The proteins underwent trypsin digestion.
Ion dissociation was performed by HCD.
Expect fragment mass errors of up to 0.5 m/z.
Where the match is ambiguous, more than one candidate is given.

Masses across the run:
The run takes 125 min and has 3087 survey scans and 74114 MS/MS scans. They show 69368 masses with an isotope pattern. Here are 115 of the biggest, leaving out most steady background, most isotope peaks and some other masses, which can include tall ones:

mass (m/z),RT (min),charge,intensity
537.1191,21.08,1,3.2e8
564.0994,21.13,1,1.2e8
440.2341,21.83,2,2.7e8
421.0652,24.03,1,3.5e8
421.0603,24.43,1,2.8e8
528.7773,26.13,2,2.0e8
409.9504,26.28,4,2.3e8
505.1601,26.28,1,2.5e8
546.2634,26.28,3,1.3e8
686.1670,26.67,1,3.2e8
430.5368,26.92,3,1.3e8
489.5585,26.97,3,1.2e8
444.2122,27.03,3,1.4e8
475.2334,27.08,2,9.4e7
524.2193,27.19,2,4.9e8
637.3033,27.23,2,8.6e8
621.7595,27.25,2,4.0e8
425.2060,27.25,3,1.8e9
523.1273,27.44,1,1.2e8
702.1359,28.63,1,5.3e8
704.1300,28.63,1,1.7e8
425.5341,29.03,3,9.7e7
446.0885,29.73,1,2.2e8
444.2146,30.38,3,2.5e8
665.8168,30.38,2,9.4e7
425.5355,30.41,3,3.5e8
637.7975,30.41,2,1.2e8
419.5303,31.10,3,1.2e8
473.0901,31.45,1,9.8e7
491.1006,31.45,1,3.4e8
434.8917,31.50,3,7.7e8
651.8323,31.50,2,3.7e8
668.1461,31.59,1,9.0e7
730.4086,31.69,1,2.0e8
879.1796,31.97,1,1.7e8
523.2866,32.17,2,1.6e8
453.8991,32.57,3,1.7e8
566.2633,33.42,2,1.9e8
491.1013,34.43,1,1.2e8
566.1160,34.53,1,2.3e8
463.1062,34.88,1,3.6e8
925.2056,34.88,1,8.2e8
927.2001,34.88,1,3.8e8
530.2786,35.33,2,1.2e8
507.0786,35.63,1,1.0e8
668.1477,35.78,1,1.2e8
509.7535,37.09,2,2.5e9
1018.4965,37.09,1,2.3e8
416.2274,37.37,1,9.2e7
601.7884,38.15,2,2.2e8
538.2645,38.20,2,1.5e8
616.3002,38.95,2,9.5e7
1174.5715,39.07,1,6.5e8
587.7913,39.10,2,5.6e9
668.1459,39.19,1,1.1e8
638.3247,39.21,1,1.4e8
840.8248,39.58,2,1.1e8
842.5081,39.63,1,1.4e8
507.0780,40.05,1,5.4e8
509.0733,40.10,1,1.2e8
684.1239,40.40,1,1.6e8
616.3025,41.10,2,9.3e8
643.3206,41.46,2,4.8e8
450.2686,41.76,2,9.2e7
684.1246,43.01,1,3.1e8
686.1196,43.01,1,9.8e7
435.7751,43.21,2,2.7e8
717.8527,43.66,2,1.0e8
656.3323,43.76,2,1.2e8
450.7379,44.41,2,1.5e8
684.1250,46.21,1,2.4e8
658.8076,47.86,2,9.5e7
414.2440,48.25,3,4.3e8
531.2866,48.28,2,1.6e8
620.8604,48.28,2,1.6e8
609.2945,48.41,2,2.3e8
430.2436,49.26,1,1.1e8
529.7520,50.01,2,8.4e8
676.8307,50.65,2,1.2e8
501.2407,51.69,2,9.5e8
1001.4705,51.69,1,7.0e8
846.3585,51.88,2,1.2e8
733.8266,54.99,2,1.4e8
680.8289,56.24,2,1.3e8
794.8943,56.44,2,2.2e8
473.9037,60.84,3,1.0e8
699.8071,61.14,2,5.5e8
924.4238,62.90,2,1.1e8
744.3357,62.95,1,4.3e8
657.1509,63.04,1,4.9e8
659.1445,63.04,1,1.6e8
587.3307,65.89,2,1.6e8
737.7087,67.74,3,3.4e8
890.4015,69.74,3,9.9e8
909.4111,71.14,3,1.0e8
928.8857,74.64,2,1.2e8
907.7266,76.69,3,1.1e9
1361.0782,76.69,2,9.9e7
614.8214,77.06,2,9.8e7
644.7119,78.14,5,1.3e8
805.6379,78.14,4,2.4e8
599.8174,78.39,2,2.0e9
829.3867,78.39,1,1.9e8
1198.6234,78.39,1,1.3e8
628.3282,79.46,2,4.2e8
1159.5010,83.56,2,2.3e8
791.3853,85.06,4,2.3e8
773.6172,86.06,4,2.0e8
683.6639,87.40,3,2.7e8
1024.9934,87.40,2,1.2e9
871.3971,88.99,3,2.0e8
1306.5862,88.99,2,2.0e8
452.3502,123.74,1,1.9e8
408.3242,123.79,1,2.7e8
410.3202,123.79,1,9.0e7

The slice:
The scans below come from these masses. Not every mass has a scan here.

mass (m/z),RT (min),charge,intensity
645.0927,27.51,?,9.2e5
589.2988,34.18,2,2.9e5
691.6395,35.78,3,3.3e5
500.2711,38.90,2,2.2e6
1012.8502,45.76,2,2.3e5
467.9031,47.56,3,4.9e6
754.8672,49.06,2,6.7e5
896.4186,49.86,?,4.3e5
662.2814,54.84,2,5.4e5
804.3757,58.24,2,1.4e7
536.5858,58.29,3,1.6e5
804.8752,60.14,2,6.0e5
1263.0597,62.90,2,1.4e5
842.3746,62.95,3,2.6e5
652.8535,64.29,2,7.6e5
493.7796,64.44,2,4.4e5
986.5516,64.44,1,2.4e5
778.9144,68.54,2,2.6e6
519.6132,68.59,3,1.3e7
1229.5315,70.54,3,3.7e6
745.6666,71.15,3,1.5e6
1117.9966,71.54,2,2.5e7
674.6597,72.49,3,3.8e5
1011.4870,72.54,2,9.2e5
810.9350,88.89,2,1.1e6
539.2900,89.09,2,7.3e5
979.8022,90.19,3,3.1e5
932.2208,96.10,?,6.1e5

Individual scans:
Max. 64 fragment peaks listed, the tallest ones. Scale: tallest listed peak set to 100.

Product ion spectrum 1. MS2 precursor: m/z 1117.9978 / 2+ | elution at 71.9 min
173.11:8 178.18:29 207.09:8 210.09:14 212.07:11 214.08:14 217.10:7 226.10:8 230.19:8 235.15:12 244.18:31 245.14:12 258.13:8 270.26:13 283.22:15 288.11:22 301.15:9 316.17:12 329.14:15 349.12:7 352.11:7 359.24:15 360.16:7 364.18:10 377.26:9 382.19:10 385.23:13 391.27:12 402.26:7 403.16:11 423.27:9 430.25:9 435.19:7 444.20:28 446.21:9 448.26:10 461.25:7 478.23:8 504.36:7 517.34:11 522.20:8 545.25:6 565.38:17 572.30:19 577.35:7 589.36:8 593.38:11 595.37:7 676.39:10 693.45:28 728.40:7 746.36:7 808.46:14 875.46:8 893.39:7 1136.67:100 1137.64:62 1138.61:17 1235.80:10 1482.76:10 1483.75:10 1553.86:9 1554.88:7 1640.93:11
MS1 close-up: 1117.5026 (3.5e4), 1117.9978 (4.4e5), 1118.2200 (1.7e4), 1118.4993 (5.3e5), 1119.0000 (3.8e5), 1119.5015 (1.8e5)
Interpreted peaks: y2 at 244.18, y3 at 391.27, y4 at 478.23, y5 at 565.38, y6 at 693.45, y7 at 808.46, y10 at 1136.67, y11 at 1235.80, y13 at 1482.76, y14 at 1553.86, y15 at 1640.93, b3 at 214.08, b4 at 301.15, b5 at 448.26, b6 at 595.37, y4-NH3 at 461.25, y6-NH3 at 676.39, b4-H2O at 283.22, b5-H2O at 430.25, b6-H2O at 577.35, y10 13C at 1137.64, y13 13C at 1483.75, y14 13C at 1554.88
Top hit: AAASFFSASC(+57.02)VPC(+57.02)ADQSSFPK
Chance of being right: 99%
Next best: n/a

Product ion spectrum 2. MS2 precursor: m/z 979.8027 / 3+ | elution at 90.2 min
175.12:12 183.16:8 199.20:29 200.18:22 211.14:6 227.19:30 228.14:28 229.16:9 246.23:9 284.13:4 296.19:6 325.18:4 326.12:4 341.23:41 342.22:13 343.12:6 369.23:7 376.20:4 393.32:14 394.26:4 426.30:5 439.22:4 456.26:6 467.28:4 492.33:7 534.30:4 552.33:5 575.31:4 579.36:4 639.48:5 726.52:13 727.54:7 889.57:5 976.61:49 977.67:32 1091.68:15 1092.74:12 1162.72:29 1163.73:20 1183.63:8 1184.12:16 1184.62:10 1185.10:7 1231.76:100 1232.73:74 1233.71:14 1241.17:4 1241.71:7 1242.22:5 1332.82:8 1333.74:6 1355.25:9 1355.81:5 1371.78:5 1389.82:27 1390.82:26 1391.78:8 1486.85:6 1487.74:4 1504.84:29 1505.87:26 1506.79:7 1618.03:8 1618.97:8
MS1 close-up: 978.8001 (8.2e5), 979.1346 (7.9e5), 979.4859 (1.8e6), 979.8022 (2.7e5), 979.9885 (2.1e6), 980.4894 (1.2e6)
Interpreted peaks: y1 at 175.12, y2 at 246.23, y25++ at 1355.25, b9++ at 467.28, b11 at 1091.68, y3-H2O at 325.18, y3-NH3 at 326.12, b3-H2O at 211.14, b11 13C at 1092.74
Top hit: (+43.01)-GGAHPC(+57.02)PRGSANQRAPC(+57.02)WPSAAPAPPAR
Chance of being right: 35%
Next best: n/a

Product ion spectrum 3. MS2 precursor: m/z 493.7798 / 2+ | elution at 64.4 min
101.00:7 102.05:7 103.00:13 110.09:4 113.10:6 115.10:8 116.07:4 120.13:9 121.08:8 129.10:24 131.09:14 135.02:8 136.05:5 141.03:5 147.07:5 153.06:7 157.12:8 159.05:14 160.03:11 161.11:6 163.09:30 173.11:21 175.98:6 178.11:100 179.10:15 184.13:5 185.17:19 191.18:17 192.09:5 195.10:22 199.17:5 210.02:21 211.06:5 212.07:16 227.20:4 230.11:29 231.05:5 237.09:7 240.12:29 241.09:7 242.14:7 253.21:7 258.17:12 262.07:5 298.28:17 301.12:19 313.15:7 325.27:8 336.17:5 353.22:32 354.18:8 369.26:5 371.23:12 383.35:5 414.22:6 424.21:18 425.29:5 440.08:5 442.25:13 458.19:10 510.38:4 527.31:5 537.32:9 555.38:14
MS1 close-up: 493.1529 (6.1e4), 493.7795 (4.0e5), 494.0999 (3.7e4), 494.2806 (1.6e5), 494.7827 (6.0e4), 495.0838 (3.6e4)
Interpreted peaks: y2 at 191.18, b2 at 258.17, b3 at 371.23, b4 at 442.25, b5 at 555.38, y2-H2O at 173.11, b2-H2O at 240.12, b3-H2O at 353.22, b4-H2O at 424.21, b5-H2O at 537.32, a1 at 102.05, a2 or y3-H2O at 230.11
Top hit: EQLALIAGTA
Chance of being right: 99%
Next best: n/a

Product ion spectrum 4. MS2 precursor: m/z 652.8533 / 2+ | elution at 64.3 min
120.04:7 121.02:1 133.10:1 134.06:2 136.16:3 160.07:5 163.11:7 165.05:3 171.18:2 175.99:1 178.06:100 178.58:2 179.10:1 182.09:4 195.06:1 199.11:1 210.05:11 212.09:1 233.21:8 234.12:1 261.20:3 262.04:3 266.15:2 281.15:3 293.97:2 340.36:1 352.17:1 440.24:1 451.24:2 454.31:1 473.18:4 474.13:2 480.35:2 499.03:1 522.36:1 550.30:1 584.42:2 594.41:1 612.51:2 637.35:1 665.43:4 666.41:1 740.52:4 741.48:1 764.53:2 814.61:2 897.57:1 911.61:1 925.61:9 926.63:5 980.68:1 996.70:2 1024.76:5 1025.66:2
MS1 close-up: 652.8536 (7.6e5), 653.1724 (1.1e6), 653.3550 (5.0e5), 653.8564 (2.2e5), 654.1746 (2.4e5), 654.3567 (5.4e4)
Interpreted peaks: y1 at 182.09, y2 at 281.15, b2 at 261.20, b6 at 740.52, b8 at 925.61, b9 at 1024.76, a2 at 233.21, a5 at 584.42, immonium Y at 136.16, b6 13C at 741.48, b9 13C at 1025.66
Top hit: FLTIHQGQVVY
Chance of being right: 99%
Next best: n/a

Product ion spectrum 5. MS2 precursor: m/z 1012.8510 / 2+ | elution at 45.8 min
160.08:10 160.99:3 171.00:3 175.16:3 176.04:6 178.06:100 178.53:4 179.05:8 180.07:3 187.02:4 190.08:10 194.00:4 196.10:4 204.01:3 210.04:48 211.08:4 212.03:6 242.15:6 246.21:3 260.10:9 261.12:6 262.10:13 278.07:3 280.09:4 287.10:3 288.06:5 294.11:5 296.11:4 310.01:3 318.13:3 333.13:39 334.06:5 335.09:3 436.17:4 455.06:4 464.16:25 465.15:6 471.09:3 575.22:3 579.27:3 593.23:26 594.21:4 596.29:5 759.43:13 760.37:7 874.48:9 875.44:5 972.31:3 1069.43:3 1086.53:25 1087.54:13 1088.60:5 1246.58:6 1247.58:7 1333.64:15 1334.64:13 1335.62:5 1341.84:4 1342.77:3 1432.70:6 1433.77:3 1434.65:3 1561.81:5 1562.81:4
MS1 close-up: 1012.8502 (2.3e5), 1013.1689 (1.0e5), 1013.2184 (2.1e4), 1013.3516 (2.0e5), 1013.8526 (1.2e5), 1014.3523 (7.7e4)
Interpreted peaks: y1 at 175.16, y4 at 596.29, y5 at 759.43, y6 at 874.48, y8 at 1086.53, y9 at 1246.58, y10 at 1333.64, y11 at 1432.70, y12 at 1561.81, b2 at 333.13, b3 at 464.16, b4 at 593.23, y4-NH3 at 579.27, y8-NH3 at 1069.43, b4-H2O at 575.22, a1 at 190.08, a3 at 436.17, b3 13C at 465.15, b4 13C at 594.21, y5 13C at 760.37, y6 13C at 875.44, y8 13C at 1087.54, y10 13C at 1334.64, y11 13C at 1433.77, y12 13C at 1562.81
Top hit: (+57.02)-C(+57.02)DMEVSC(+57.02)PDDYTC(+57.02)C(+57.02)R
Chance of being right: 65%
Next best: C(+57.02)D(+57.02)MEVSC(+57.02)PDDYTC(+57.02)C(+57.02)R (5%)

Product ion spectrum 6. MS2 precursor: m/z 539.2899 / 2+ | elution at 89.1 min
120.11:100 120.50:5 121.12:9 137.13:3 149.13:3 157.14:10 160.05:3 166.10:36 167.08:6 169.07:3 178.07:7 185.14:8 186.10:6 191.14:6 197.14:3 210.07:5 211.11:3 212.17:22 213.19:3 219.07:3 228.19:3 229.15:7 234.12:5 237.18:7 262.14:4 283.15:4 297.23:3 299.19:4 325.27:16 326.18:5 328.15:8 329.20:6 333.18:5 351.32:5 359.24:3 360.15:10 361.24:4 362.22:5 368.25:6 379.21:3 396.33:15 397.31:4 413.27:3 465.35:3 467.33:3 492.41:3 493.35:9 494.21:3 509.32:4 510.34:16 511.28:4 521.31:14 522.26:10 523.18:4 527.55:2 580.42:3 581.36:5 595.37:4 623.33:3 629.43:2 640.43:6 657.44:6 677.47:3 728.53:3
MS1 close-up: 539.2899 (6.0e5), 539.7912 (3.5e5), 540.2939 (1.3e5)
Interpreted peaks: y1 at 166.10, y2 at 237.18, b2 at 185.14, b4 at 396.33, b5 at 509.32, b6 at 580.42, b4-NH3 at 379.21, b5-NH3 at 492.41, b7-NH3 at 677.47, a2 at 157.14, a4 at 368.25, immonium F at 120.11, b4 13C at 397.31
Top hit: IAPNLANFAF
Chance of being right: 99%
Next best: n/a

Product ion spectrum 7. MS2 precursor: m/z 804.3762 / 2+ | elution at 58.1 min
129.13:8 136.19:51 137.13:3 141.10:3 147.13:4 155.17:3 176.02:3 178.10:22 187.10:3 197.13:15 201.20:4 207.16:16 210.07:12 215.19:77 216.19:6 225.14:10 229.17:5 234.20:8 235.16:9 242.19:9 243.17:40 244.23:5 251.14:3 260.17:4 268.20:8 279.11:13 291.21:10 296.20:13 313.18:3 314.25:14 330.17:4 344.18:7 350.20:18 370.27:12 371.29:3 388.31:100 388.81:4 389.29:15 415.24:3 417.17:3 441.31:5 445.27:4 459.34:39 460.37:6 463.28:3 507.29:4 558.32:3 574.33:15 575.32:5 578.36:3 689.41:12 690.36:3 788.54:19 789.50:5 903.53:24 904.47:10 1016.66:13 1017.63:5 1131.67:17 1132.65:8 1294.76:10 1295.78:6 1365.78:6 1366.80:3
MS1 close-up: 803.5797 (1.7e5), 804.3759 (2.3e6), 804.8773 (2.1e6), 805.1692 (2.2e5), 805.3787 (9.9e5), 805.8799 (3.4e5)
Interpreted peaks: y1 at 147.13, y2 at 234.20, y3 at 291.21, y4 at 388.31, y5 at 459.34, y7 at 689.41, y8 at 788.54, y9 at 903.53, y10 at 1016.66, y11 at 1131.67, y12 at 1294.76, y13 at 1365.78, b2 at 243.17, b3 at 314.25, y1-H2O at 129.13, y4-H2O at 370.27, y5-H2O at 441.31, b2-H2O at 225.14, b3-H2O at 296.20, a2 at 215.19, y6 or b5-H2O at 574.33, immonium Y at 136.19, y5 13C at 460.37, y7 13C at 690.36, y8 13C at 789.50, y9 13C at 904.47, y10 13C at 1017.63, y11 13C at 1132.65, y12 13C at 1295.78, y13 13C at 1366.80
Top hit: ELAYDLDVDDAPGSK
Chance of being right: 99%
Next best: n/a

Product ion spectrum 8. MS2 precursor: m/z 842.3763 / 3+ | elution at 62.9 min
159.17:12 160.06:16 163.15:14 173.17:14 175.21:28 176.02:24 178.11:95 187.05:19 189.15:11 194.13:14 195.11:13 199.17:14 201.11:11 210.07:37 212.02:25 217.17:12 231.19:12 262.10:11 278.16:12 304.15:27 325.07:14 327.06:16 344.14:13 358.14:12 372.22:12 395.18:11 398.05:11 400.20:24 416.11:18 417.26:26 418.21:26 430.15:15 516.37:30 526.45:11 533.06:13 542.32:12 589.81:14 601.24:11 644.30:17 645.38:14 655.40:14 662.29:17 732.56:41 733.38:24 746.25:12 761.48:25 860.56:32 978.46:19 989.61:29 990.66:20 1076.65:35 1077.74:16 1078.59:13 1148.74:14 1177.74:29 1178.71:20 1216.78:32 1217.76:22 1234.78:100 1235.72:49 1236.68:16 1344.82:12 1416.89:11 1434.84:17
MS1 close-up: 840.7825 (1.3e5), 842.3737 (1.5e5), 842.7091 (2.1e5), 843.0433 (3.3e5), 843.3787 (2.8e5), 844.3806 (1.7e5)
Interpreted peaks: y1 at 175.21, y2 at 304.15, y3 at 417.26, y4 at 516.37, y6 at 732.56, y7 at 860.56, y8 at 989.61, y9 at 1076.65, y10 at 1177.74, y11 at 1234.78, y13 at 1434.84, b5 at 662.29, b6 at 761.48, b8 at 978.46, b5-H2O at 644.30, b3-H2O or y3-NH3 at 400.20, y6 13C at 733.38, y8 13C at 990.66, y9 13C at 1077.74, y11 13C at 1235.72
Top hit: C(+57.02)QEDEVC(+57.02)GISIGTSEQSEVIER
Chance of being right: 99%
Next best: n/a

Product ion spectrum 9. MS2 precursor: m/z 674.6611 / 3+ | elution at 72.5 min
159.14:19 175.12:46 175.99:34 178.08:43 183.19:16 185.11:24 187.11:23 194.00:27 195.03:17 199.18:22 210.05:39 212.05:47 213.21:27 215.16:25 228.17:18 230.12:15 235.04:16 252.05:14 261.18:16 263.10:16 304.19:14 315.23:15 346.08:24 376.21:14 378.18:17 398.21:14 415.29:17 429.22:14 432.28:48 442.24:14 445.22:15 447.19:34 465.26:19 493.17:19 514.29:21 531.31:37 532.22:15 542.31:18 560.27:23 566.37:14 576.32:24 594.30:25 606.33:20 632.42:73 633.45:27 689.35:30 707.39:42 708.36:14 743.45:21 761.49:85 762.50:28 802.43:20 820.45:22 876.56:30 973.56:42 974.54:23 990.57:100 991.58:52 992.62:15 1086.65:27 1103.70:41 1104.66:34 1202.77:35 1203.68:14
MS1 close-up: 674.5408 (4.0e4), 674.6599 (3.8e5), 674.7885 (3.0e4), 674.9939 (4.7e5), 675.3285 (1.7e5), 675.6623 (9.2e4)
Interpreted peaks: y1 at 175.12, y2 at 304.19, y3 at 432.28, y4 at 531.31, y5 at 632.42, y6 at 761.49, y7 at 876.56, y8 at 990.57, y9 at 1103.70, y10 at 1202.77, b2 at 215.16, b4 at 445.22, b5 at 560.27, b6 at 707.39, b7 at 820.45, y3-NH3 at 415.29, y6-H2O at 743.45, y9-NH3 at 1086.65, b5-H2O at 542.31, b6-H2O at 689.35, b7-H2O at 802.43, y4 13C at 532.22, y5 13C at 633.45, b6 13C at 708.36, y6 13C at 762.50, y8 13C at 991.58, y9 13C at 1104.66, y10 13C at 1203.68
Top hit: LTDDDFIVLNDETVQER
Chance of being right: 99%
Next best: n/a

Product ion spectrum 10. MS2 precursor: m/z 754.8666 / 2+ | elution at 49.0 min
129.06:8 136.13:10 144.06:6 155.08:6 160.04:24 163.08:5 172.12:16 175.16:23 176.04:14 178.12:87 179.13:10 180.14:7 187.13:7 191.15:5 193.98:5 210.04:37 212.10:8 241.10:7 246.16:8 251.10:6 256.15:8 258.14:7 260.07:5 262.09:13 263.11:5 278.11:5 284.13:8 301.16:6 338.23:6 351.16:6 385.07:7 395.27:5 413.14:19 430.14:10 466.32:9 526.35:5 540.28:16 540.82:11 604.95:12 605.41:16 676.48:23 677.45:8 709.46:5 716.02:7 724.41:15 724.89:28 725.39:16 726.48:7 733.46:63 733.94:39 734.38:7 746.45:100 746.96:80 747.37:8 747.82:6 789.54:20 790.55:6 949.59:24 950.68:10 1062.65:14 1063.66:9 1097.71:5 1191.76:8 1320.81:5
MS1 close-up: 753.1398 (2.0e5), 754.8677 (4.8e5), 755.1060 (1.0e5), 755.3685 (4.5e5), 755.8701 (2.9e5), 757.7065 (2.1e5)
Interpreted peaks: y1 at 175.16, y2 at 338.23, y3 at 466.32, y8++ at 540.28, y9++ at 604.95, b1 at 172.12, b2 at 301.16, b3 at 430.14, y5-NH3 at 676.48, y6-NH3 at 789.54, y7-NH3 at 949.59, y8-NH3 at 1062.65, y9-NH3 at 1191.76, y10-NH3 at 1320.81, b2-NH3 at 284.13, b3-NH3 at 413.14, b4-NH3 at 526.35, a1 at 144.06, immonium Y at 136.13, y5-NH3 13C at 677.45, y6-NH3 13C at 790.55, y7-NH3 13C at 950.68, y8-NH3 13C at 1063.66
Top hit: (+43.01)-QEELC(+57.02)LARQYR
Chance of being right: 85%
Next best: n/a

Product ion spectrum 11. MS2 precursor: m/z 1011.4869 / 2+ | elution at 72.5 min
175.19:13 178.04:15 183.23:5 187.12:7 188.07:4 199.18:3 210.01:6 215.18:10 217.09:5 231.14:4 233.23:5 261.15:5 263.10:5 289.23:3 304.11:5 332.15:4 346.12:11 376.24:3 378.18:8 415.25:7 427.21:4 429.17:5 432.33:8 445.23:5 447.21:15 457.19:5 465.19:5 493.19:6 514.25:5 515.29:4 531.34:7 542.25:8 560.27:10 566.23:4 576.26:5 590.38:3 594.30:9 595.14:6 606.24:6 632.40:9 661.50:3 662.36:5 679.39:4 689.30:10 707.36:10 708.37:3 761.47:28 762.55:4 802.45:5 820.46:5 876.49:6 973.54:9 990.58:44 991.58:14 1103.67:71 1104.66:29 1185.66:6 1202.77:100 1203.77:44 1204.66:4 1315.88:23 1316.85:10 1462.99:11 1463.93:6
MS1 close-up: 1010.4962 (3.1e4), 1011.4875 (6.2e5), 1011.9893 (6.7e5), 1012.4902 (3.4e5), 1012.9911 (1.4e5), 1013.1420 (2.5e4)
Same neutral mass as scan 9, in a different charge state and at about the same time. The peaks in common include that scan's y3, y4, y5, y6, y7, y8, y9 and y10.
Interpreted peaks: y1 at 175.19, y2 at 304.11, y3 at 432.33, y4 at 531.34, y5 at 632.40, y6 at 761.47, y7 at 876.49, y8 at 990.58, y9 at 1103.67, y10 at 1202.77, y11 at 1315.88, y12 at 1462.99, b2 at 215.18, b4 at 445.23, b5 at 560.27, b6 at 707.36, b7 at 820.46, y3-NH3 at 415.25, y4-NH3 at 514.25, y8-NH3 at 973.54, y10-NH3 at 1185.66, b4-H2O at 427.21, b5-H2O at 542.25, b6-H2O at 689.30, b7-H2O at 802.45, a6 at 679.39, b6 13C at 708.37, y6 13C at 762.55, y8 13C at 991.58, y9 13C at 1104.66, y10 13C at 1203.77, y11 13C at 1316.85, y12 13C at 1463.93
Top hit: LTDDDFIVLNDETVQER
Chance of being right: 99%
Next best: n/a

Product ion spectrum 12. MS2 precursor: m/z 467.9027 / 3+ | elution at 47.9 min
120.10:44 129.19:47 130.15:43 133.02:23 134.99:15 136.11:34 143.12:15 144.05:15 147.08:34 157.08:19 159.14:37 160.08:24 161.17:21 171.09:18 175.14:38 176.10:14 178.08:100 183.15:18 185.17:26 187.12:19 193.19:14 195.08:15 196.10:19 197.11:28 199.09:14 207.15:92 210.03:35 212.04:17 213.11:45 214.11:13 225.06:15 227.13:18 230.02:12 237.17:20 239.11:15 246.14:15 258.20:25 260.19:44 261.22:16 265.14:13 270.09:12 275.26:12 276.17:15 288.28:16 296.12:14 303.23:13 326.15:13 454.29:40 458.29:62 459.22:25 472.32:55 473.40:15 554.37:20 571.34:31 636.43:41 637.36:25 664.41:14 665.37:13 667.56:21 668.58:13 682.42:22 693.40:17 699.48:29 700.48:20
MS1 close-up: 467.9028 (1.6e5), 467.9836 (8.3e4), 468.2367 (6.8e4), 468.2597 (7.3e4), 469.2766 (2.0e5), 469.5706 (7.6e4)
Interpreted peaks: none made
Top hit: unknown

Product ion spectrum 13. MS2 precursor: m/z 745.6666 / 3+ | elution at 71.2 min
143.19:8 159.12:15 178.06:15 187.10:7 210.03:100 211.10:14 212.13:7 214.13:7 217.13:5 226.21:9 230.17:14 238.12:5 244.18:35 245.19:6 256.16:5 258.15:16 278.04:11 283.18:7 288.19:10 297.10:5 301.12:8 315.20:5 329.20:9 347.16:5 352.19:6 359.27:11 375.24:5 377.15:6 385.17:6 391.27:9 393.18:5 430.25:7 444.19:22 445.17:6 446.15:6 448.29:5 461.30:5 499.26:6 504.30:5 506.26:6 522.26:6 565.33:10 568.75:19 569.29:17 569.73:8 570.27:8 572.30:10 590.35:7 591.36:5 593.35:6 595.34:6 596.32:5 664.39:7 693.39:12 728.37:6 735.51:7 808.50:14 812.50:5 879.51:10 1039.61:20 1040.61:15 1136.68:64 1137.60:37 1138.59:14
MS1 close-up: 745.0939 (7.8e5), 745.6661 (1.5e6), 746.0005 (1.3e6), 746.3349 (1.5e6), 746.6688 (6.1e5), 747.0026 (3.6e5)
Same neutral mass as scan 1, in a different charge state. Shared peaks include scan 1's b5, b6, y2, y3, y5, y6, y7 and y10.
Interpreted peaks: y2 at 244.18, y3 at 391.27, y5 at 565.33, y6 at 693.39, y7 at 808.50, y8 at 879.51, y9 at 1039.61, y10 at 1136.68, y10++ at 568.75, b2 at 143.19, b3 at 214.13, b4 at 301.12, b5 at 448.29, b6 at 595.34, y2-H2O at 226.21, y4-NH3 at 461.30, b5-H2O at 430.25, b7-H2O at 664.39, y9 13C at 1040.61, y10 13C at 1137.60
Top hit: AAASFFSASC(+57.02)VPC(+57.02)ADQSSFPK
Chance of being right: 99%
Next best: n/a

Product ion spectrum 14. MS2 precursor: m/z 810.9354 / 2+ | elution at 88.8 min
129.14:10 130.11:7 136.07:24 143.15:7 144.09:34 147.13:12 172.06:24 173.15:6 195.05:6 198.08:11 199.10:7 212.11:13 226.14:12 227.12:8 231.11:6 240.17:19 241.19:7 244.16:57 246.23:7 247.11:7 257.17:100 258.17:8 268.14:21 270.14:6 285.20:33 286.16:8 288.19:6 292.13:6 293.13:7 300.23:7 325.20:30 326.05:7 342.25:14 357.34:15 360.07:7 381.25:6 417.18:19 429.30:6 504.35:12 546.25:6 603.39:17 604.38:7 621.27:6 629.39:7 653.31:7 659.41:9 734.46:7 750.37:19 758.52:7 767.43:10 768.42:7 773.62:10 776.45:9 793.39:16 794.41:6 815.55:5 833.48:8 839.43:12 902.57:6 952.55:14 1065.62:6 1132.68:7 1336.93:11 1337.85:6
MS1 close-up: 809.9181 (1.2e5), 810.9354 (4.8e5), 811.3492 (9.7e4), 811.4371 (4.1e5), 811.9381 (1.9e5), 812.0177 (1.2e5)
Interpreted peaks: y1 at 147.13, y2 at 244.16, y3 at 357.34, y4 at 504.35, y5 at 603.39, y7 at 773.62, y8 at 902.57, y10 at 1132.68, y12 at 1336.93, b1 at 172.06, b2 at 285.20, b3 at 342.25, y1-H2O at 129.14, y2-H2O at 226.14, b2-NH3 at 268.14, b3-NH3 at 325.20, a1 at 144.09, a2 at 257.17, y5 13C at 604.38, y12 13C at 1337.85
Top hit: (+57.02)-NLGFTEEGIVFLPK
Chance of being right: 85%
Next best: n/a

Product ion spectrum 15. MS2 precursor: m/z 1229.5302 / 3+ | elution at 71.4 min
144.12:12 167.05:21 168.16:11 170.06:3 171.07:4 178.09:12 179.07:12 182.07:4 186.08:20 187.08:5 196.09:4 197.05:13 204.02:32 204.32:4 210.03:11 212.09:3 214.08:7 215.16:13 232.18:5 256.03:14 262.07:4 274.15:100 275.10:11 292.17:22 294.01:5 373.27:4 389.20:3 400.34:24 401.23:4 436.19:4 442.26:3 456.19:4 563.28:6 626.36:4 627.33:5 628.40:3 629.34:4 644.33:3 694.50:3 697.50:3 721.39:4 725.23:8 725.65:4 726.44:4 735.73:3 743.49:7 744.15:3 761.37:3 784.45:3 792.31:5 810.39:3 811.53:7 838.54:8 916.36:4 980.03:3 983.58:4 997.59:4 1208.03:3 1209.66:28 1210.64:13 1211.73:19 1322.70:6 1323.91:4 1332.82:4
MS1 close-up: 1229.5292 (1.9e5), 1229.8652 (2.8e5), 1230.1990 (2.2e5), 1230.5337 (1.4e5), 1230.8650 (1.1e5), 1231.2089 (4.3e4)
Interpreted peaks: none made
Top hit: none found

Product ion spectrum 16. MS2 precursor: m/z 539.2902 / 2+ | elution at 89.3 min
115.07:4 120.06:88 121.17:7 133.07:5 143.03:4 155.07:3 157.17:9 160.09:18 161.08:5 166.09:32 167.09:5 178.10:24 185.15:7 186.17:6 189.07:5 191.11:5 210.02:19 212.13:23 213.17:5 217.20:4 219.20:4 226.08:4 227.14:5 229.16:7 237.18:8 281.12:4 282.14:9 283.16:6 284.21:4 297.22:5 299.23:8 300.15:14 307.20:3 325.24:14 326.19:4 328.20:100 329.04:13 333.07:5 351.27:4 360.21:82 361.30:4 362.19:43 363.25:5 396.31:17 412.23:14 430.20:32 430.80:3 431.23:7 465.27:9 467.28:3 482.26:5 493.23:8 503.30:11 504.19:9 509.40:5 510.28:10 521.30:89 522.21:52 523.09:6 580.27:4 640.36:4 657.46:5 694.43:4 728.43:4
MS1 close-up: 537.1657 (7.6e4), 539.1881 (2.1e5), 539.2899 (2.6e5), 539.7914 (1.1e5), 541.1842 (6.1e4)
Same precursor as scan 6 and at about the same time. Shared peaks include scan 6's b2, b4, b5, b6, y1 and y2.
Interpreted peaks: y1 at 166.09, y2 at 237.18, b2 at 185.15, b3 at 282.14, b4 at 396.31, b5 at 509.40, b6 at 580.27, b7 at 694.43, y2-H2O at 219.20, a2 at 157.17, immonium F at 120.06
Top hit: IAPNLANFAF
Chance of being right: 90%
Next best: n/a

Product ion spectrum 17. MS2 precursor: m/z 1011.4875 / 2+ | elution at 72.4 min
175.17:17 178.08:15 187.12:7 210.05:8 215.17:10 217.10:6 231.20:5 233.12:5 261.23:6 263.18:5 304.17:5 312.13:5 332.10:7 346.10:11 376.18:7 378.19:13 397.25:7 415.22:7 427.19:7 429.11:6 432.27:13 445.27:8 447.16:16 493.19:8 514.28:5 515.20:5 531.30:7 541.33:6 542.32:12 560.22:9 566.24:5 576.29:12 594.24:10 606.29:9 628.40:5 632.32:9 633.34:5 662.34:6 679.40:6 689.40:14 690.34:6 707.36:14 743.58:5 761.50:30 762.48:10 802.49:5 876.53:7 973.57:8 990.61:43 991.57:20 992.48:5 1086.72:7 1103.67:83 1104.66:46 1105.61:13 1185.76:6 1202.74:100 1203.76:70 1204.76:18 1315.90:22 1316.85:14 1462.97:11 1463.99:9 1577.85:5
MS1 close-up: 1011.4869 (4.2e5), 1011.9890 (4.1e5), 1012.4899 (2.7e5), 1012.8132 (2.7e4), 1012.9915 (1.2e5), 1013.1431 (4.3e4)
The same neutral mass as scan 9, at another charge and at about the same time. Shared peaks include that scan's y3, y4, y5, y6, y7, y8, y9 and y10.
Interpreted peaks: y1 at 175.17, y2 at 304.17, y3 at 432.27, y4 at 531.30, y5 at 632.32, y6 at 761.50, y7 at 876.53, y8 at 990.61, y9 at 1103.67, y10 at 1202.74, y11 at 1315.90, y12 at 1462.97, y13 at 1577.85, b2 at 215.17, b4 at 445.27, b5 at 560.22, b6 at 707.36, y3-NH3 at 415.22, y4-NH3 at 514.28, y6-H2O at 743.58, y8-NH3 at 973.57, y9-NH3 at 1086.72, y10-NH3 at 1185.76, b3-H2O at 312.13, b4-H2O at 427.19, b5-H2O at 542.32, b6-H2O at 689.40, b7-H2O at 802.49, a2 at 187.12, a6 at 679.40, b6-H2O 13C at 690.34, y6 13C at 762.48, y8 13C at 991.57, y9 13C at 1104.66, y10 13C at 1203.76, y11 13C at 1316.85, y12 13C at 1463.99
Top hit: LTDDDFIVLNDETVQER
Chance of being right: 99%
Next best: n/a

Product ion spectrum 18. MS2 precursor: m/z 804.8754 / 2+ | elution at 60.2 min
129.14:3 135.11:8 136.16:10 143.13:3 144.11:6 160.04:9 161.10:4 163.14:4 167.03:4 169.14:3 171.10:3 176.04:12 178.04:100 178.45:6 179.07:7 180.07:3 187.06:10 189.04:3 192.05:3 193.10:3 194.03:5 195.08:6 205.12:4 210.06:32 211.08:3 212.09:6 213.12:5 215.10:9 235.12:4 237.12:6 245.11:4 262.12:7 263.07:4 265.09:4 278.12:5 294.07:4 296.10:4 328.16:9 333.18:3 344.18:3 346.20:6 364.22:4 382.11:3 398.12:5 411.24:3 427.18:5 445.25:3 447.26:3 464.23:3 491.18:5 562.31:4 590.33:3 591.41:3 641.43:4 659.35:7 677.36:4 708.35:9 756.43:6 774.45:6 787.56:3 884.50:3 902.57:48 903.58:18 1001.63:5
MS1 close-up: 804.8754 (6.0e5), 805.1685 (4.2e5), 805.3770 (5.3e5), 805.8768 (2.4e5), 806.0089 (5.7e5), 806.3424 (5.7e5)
Interpreted peaks: y2 at 262.12, y4 at 464.23, y6 at 708.35, y8 at 902.57, y9 at 1001.63, b2 at 215.10, b3 at 344.18, b4 at 445.25, y1-H2O at 129.14, y2-NH3 at 245.11, y4-NH3 at 447.26, b4-H2O at 427.18, b5-H2O at 590.33, a2 at 187.06, immonium Y at 136.16, y8 13C at 903.58
Top hit: VDETYVPPPFSDDK
Chance of being right: 99%
Next best: n/a

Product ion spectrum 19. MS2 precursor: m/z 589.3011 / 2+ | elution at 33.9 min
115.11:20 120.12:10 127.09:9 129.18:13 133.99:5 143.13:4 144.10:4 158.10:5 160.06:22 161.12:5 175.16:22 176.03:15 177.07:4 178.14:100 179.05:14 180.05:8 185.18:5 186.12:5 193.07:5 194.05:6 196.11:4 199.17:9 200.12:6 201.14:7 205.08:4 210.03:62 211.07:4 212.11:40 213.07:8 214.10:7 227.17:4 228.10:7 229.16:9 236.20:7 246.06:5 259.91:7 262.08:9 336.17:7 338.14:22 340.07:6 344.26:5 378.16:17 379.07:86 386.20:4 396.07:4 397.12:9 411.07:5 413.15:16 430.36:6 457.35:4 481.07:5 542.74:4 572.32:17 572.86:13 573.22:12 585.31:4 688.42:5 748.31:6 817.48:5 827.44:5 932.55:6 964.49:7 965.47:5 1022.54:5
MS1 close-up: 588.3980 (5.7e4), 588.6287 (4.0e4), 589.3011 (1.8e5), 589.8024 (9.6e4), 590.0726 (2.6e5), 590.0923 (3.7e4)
Interpreted peaks: y1 at 175.16, y2 at 246.06, y4 at 430.36, y6 at 688.42, y7 at 817.48, y8 at 964.49, b5 at 748.31, b7 at 932.55, y1-NH3 at 158.10, y2-H2O at 228.10, y2-NH3 at 229.16, y4-NH3 at 413.15, b2-NH3 at 344.26, immonium F at 120.12, y8 13C at 965.47
Top hit: (+57.02)-RFEEELAAR
Chance of being right: 30%
Next best: n/a

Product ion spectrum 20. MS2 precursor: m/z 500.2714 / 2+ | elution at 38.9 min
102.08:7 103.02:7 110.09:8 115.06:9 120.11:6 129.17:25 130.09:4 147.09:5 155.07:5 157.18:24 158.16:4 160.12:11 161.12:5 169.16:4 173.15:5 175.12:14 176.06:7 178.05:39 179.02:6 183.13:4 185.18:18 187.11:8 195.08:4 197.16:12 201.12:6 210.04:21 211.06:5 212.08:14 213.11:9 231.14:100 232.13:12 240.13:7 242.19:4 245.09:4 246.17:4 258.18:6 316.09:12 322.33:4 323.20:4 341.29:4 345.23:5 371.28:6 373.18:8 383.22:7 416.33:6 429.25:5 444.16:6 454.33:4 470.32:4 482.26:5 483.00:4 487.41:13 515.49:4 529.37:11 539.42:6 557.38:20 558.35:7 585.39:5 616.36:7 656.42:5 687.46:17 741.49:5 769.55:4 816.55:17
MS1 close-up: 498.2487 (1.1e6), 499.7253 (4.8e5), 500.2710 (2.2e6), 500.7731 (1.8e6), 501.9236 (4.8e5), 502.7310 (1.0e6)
Interpreted peaks: y2 at 231.14, b3 at 341.29, b4 at 470.32, b5 at 585.39, b6 at 656.42, b2-H2O at 195.08, b3-H2O at 323.20, a2 at 185.18, a5 at 557.38
Top hit: VLKEDALPD
Chance of being right: 98%
Next best: n/a

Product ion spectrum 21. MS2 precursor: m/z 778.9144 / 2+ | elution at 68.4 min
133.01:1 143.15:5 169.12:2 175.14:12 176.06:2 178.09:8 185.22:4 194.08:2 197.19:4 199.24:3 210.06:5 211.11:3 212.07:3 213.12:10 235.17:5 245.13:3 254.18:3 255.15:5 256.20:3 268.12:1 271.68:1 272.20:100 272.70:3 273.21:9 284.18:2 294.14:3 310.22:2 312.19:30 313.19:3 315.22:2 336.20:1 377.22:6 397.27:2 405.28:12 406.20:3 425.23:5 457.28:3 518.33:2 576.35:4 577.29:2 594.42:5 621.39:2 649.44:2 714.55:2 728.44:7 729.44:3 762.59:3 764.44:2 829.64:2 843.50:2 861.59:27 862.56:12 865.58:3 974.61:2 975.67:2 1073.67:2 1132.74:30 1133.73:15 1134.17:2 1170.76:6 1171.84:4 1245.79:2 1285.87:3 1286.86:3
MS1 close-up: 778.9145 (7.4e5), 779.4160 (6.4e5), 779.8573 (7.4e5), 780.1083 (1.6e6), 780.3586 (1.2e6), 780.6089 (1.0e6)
Interpreted peaks: y1 at 175.14, y2 at 272.20, y6 at 728.44, y7 at 865.58, y10 at 1132.74, b2 at 213.12, b3 at 312.19, b4 at 425.23, b10 at 1073.67, b11 at 1170.76, y2-H2O at 254.18, y2-NH3 at 255.15, b3-H2O at 294.14, a2 at 185.22, a3 at 284.18, a4 at 397.27, y6 13C at 729.44, y10 13C at 1133.73, b11 13C at 1171.84
Top hit: DPVIPGIHPFPDPR
Chance of being right: 99%
Next best: n/a

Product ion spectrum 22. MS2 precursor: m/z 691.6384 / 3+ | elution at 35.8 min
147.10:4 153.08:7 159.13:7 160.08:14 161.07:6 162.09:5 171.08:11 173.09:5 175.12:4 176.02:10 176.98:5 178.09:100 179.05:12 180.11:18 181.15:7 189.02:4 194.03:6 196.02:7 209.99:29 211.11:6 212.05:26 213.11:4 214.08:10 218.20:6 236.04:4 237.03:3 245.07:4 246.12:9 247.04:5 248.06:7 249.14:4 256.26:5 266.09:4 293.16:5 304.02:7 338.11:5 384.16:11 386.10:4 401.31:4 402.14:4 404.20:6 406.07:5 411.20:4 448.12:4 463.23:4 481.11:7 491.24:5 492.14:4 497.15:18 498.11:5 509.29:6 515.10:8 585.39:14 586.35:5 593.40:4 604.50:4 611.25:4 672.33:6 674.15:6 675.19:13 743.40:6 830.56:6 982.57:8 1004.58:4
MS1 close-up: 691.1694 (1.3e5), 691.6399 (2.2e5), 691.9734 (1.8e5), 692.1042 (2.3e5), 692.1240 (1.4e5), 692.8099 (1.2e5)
Interpreted peaks: y1 at 175.12, y3 at 401.31, y5 at 585.39, y6 at 672.33, y7 at 743.40, y8 at 830.56, b4 at 509.29, b8 at 982.57, y3-NH3 at 384.16, y5 13C at 586.35
Top hit: LEEHLEC(+57.02)AC(+57.02)TSASPSPER
Chance of being right: 99%
Next best: n/a

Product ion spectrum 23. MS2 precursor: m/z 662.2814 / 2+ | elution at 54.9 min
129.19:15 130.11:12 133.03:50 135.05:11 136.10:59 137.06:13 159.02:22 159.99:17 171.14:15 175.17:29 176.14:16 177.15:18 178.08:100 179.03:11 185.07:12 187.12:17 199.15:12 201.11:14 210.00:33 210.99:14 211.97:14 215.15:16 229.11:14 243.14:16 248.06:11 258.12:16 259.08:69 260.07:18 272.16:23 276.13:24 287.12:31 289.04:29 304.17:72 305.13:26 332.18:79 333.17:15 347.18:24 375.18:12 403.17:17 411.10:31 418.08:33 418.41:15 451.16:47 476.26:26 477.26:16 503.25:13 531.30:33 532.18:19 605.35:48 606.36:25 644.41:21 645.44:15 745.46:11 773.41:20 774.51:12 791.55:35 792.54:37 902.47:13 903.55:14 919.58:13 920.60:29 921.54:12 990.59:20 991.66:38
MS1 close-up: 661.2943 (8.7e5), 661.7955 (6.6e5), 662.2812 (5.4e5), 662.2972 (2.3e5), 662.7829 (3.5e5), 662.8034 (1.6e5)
Interpreted peaks: y2 at 177.15, b2 at 289.04, b3 at 418.08, b4 at 531.30, b5 at 644.41, b6 at 773.41, y2-H2O at 159.02, b2-NH3 at 272.16, a1 at 133.03, a4 at 503.25, b6 13C at 774.51
Top hit: C(+57.02)QEILEVDC(+57.02)SA
Chance of being right: 70%
Next best: n/a

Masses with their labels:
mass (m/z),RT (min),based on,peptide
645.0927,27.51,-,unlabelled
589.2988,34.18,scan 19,(+57.02)-RFEEELAAR (only a guess)
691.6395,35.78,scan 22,LEEHLEC(+57.02)AC(+57.02)TSASPSPER
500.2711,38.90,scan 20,VLKEDALPD
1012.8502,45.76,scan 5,(+57.02)-C(+57.02)DMEVSC(+57.02)PDDYTC(+57.02)C(+57.02)R (uncertain)
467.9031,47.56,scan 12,unlabelled
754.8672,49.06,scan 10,(+43.01)-QEELC(+57.02)LARQYR
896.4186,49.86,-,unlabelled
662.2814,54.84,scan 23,C(+57.02)QEILEVDC(+57.02)SA (uncertain)
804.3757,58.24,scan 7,ELAYDLDVDDAPGSK
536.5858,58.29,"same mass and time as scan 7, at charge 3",ELAYDLDVDDAPGSK
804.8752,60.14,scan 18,VDETYVPPPFSDDK
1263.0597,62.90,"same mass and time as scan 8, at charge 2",C(+57.02)QEDEVC(+57.02)GISIGTSEQSEVIER
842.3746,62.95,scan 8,C(+57.02)QEDEVC(+57.02)GISIGTSEQSEVIER
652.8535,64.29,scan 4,FLTIHQGQVVY
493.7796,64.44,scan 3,EQLALIAGTA
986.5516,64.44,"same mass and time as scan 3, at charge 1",EQLALIAGTA
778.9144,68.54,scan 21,DPVIPGIHPFPDPR
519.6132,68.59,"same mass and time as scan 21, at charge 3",DPVIPGIHPFPDPR
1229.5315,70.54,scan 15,unlabelled
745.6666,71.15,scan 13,AAASFFSASC(+57.02)VPC(+57.02)ADQSSFPK
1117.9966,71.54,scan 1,AAASFFSASC(+57.02)VPC(+57.02)ADQSSFPK
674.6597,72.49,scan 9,LTDDDFIVLNDETVQER
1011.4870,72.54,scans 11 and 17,LTDDDFIVLNDETVQER
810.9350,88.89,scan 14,(+57.02)-NLGFTEEGIVFLPK
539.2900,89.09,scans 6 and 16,IAPNLANFAF
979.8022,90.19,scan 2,(+43.01)-GGAHPC(+57.02)PRGSANQRAPC(+57.02)WPSAAPAPPAR (only a guess)
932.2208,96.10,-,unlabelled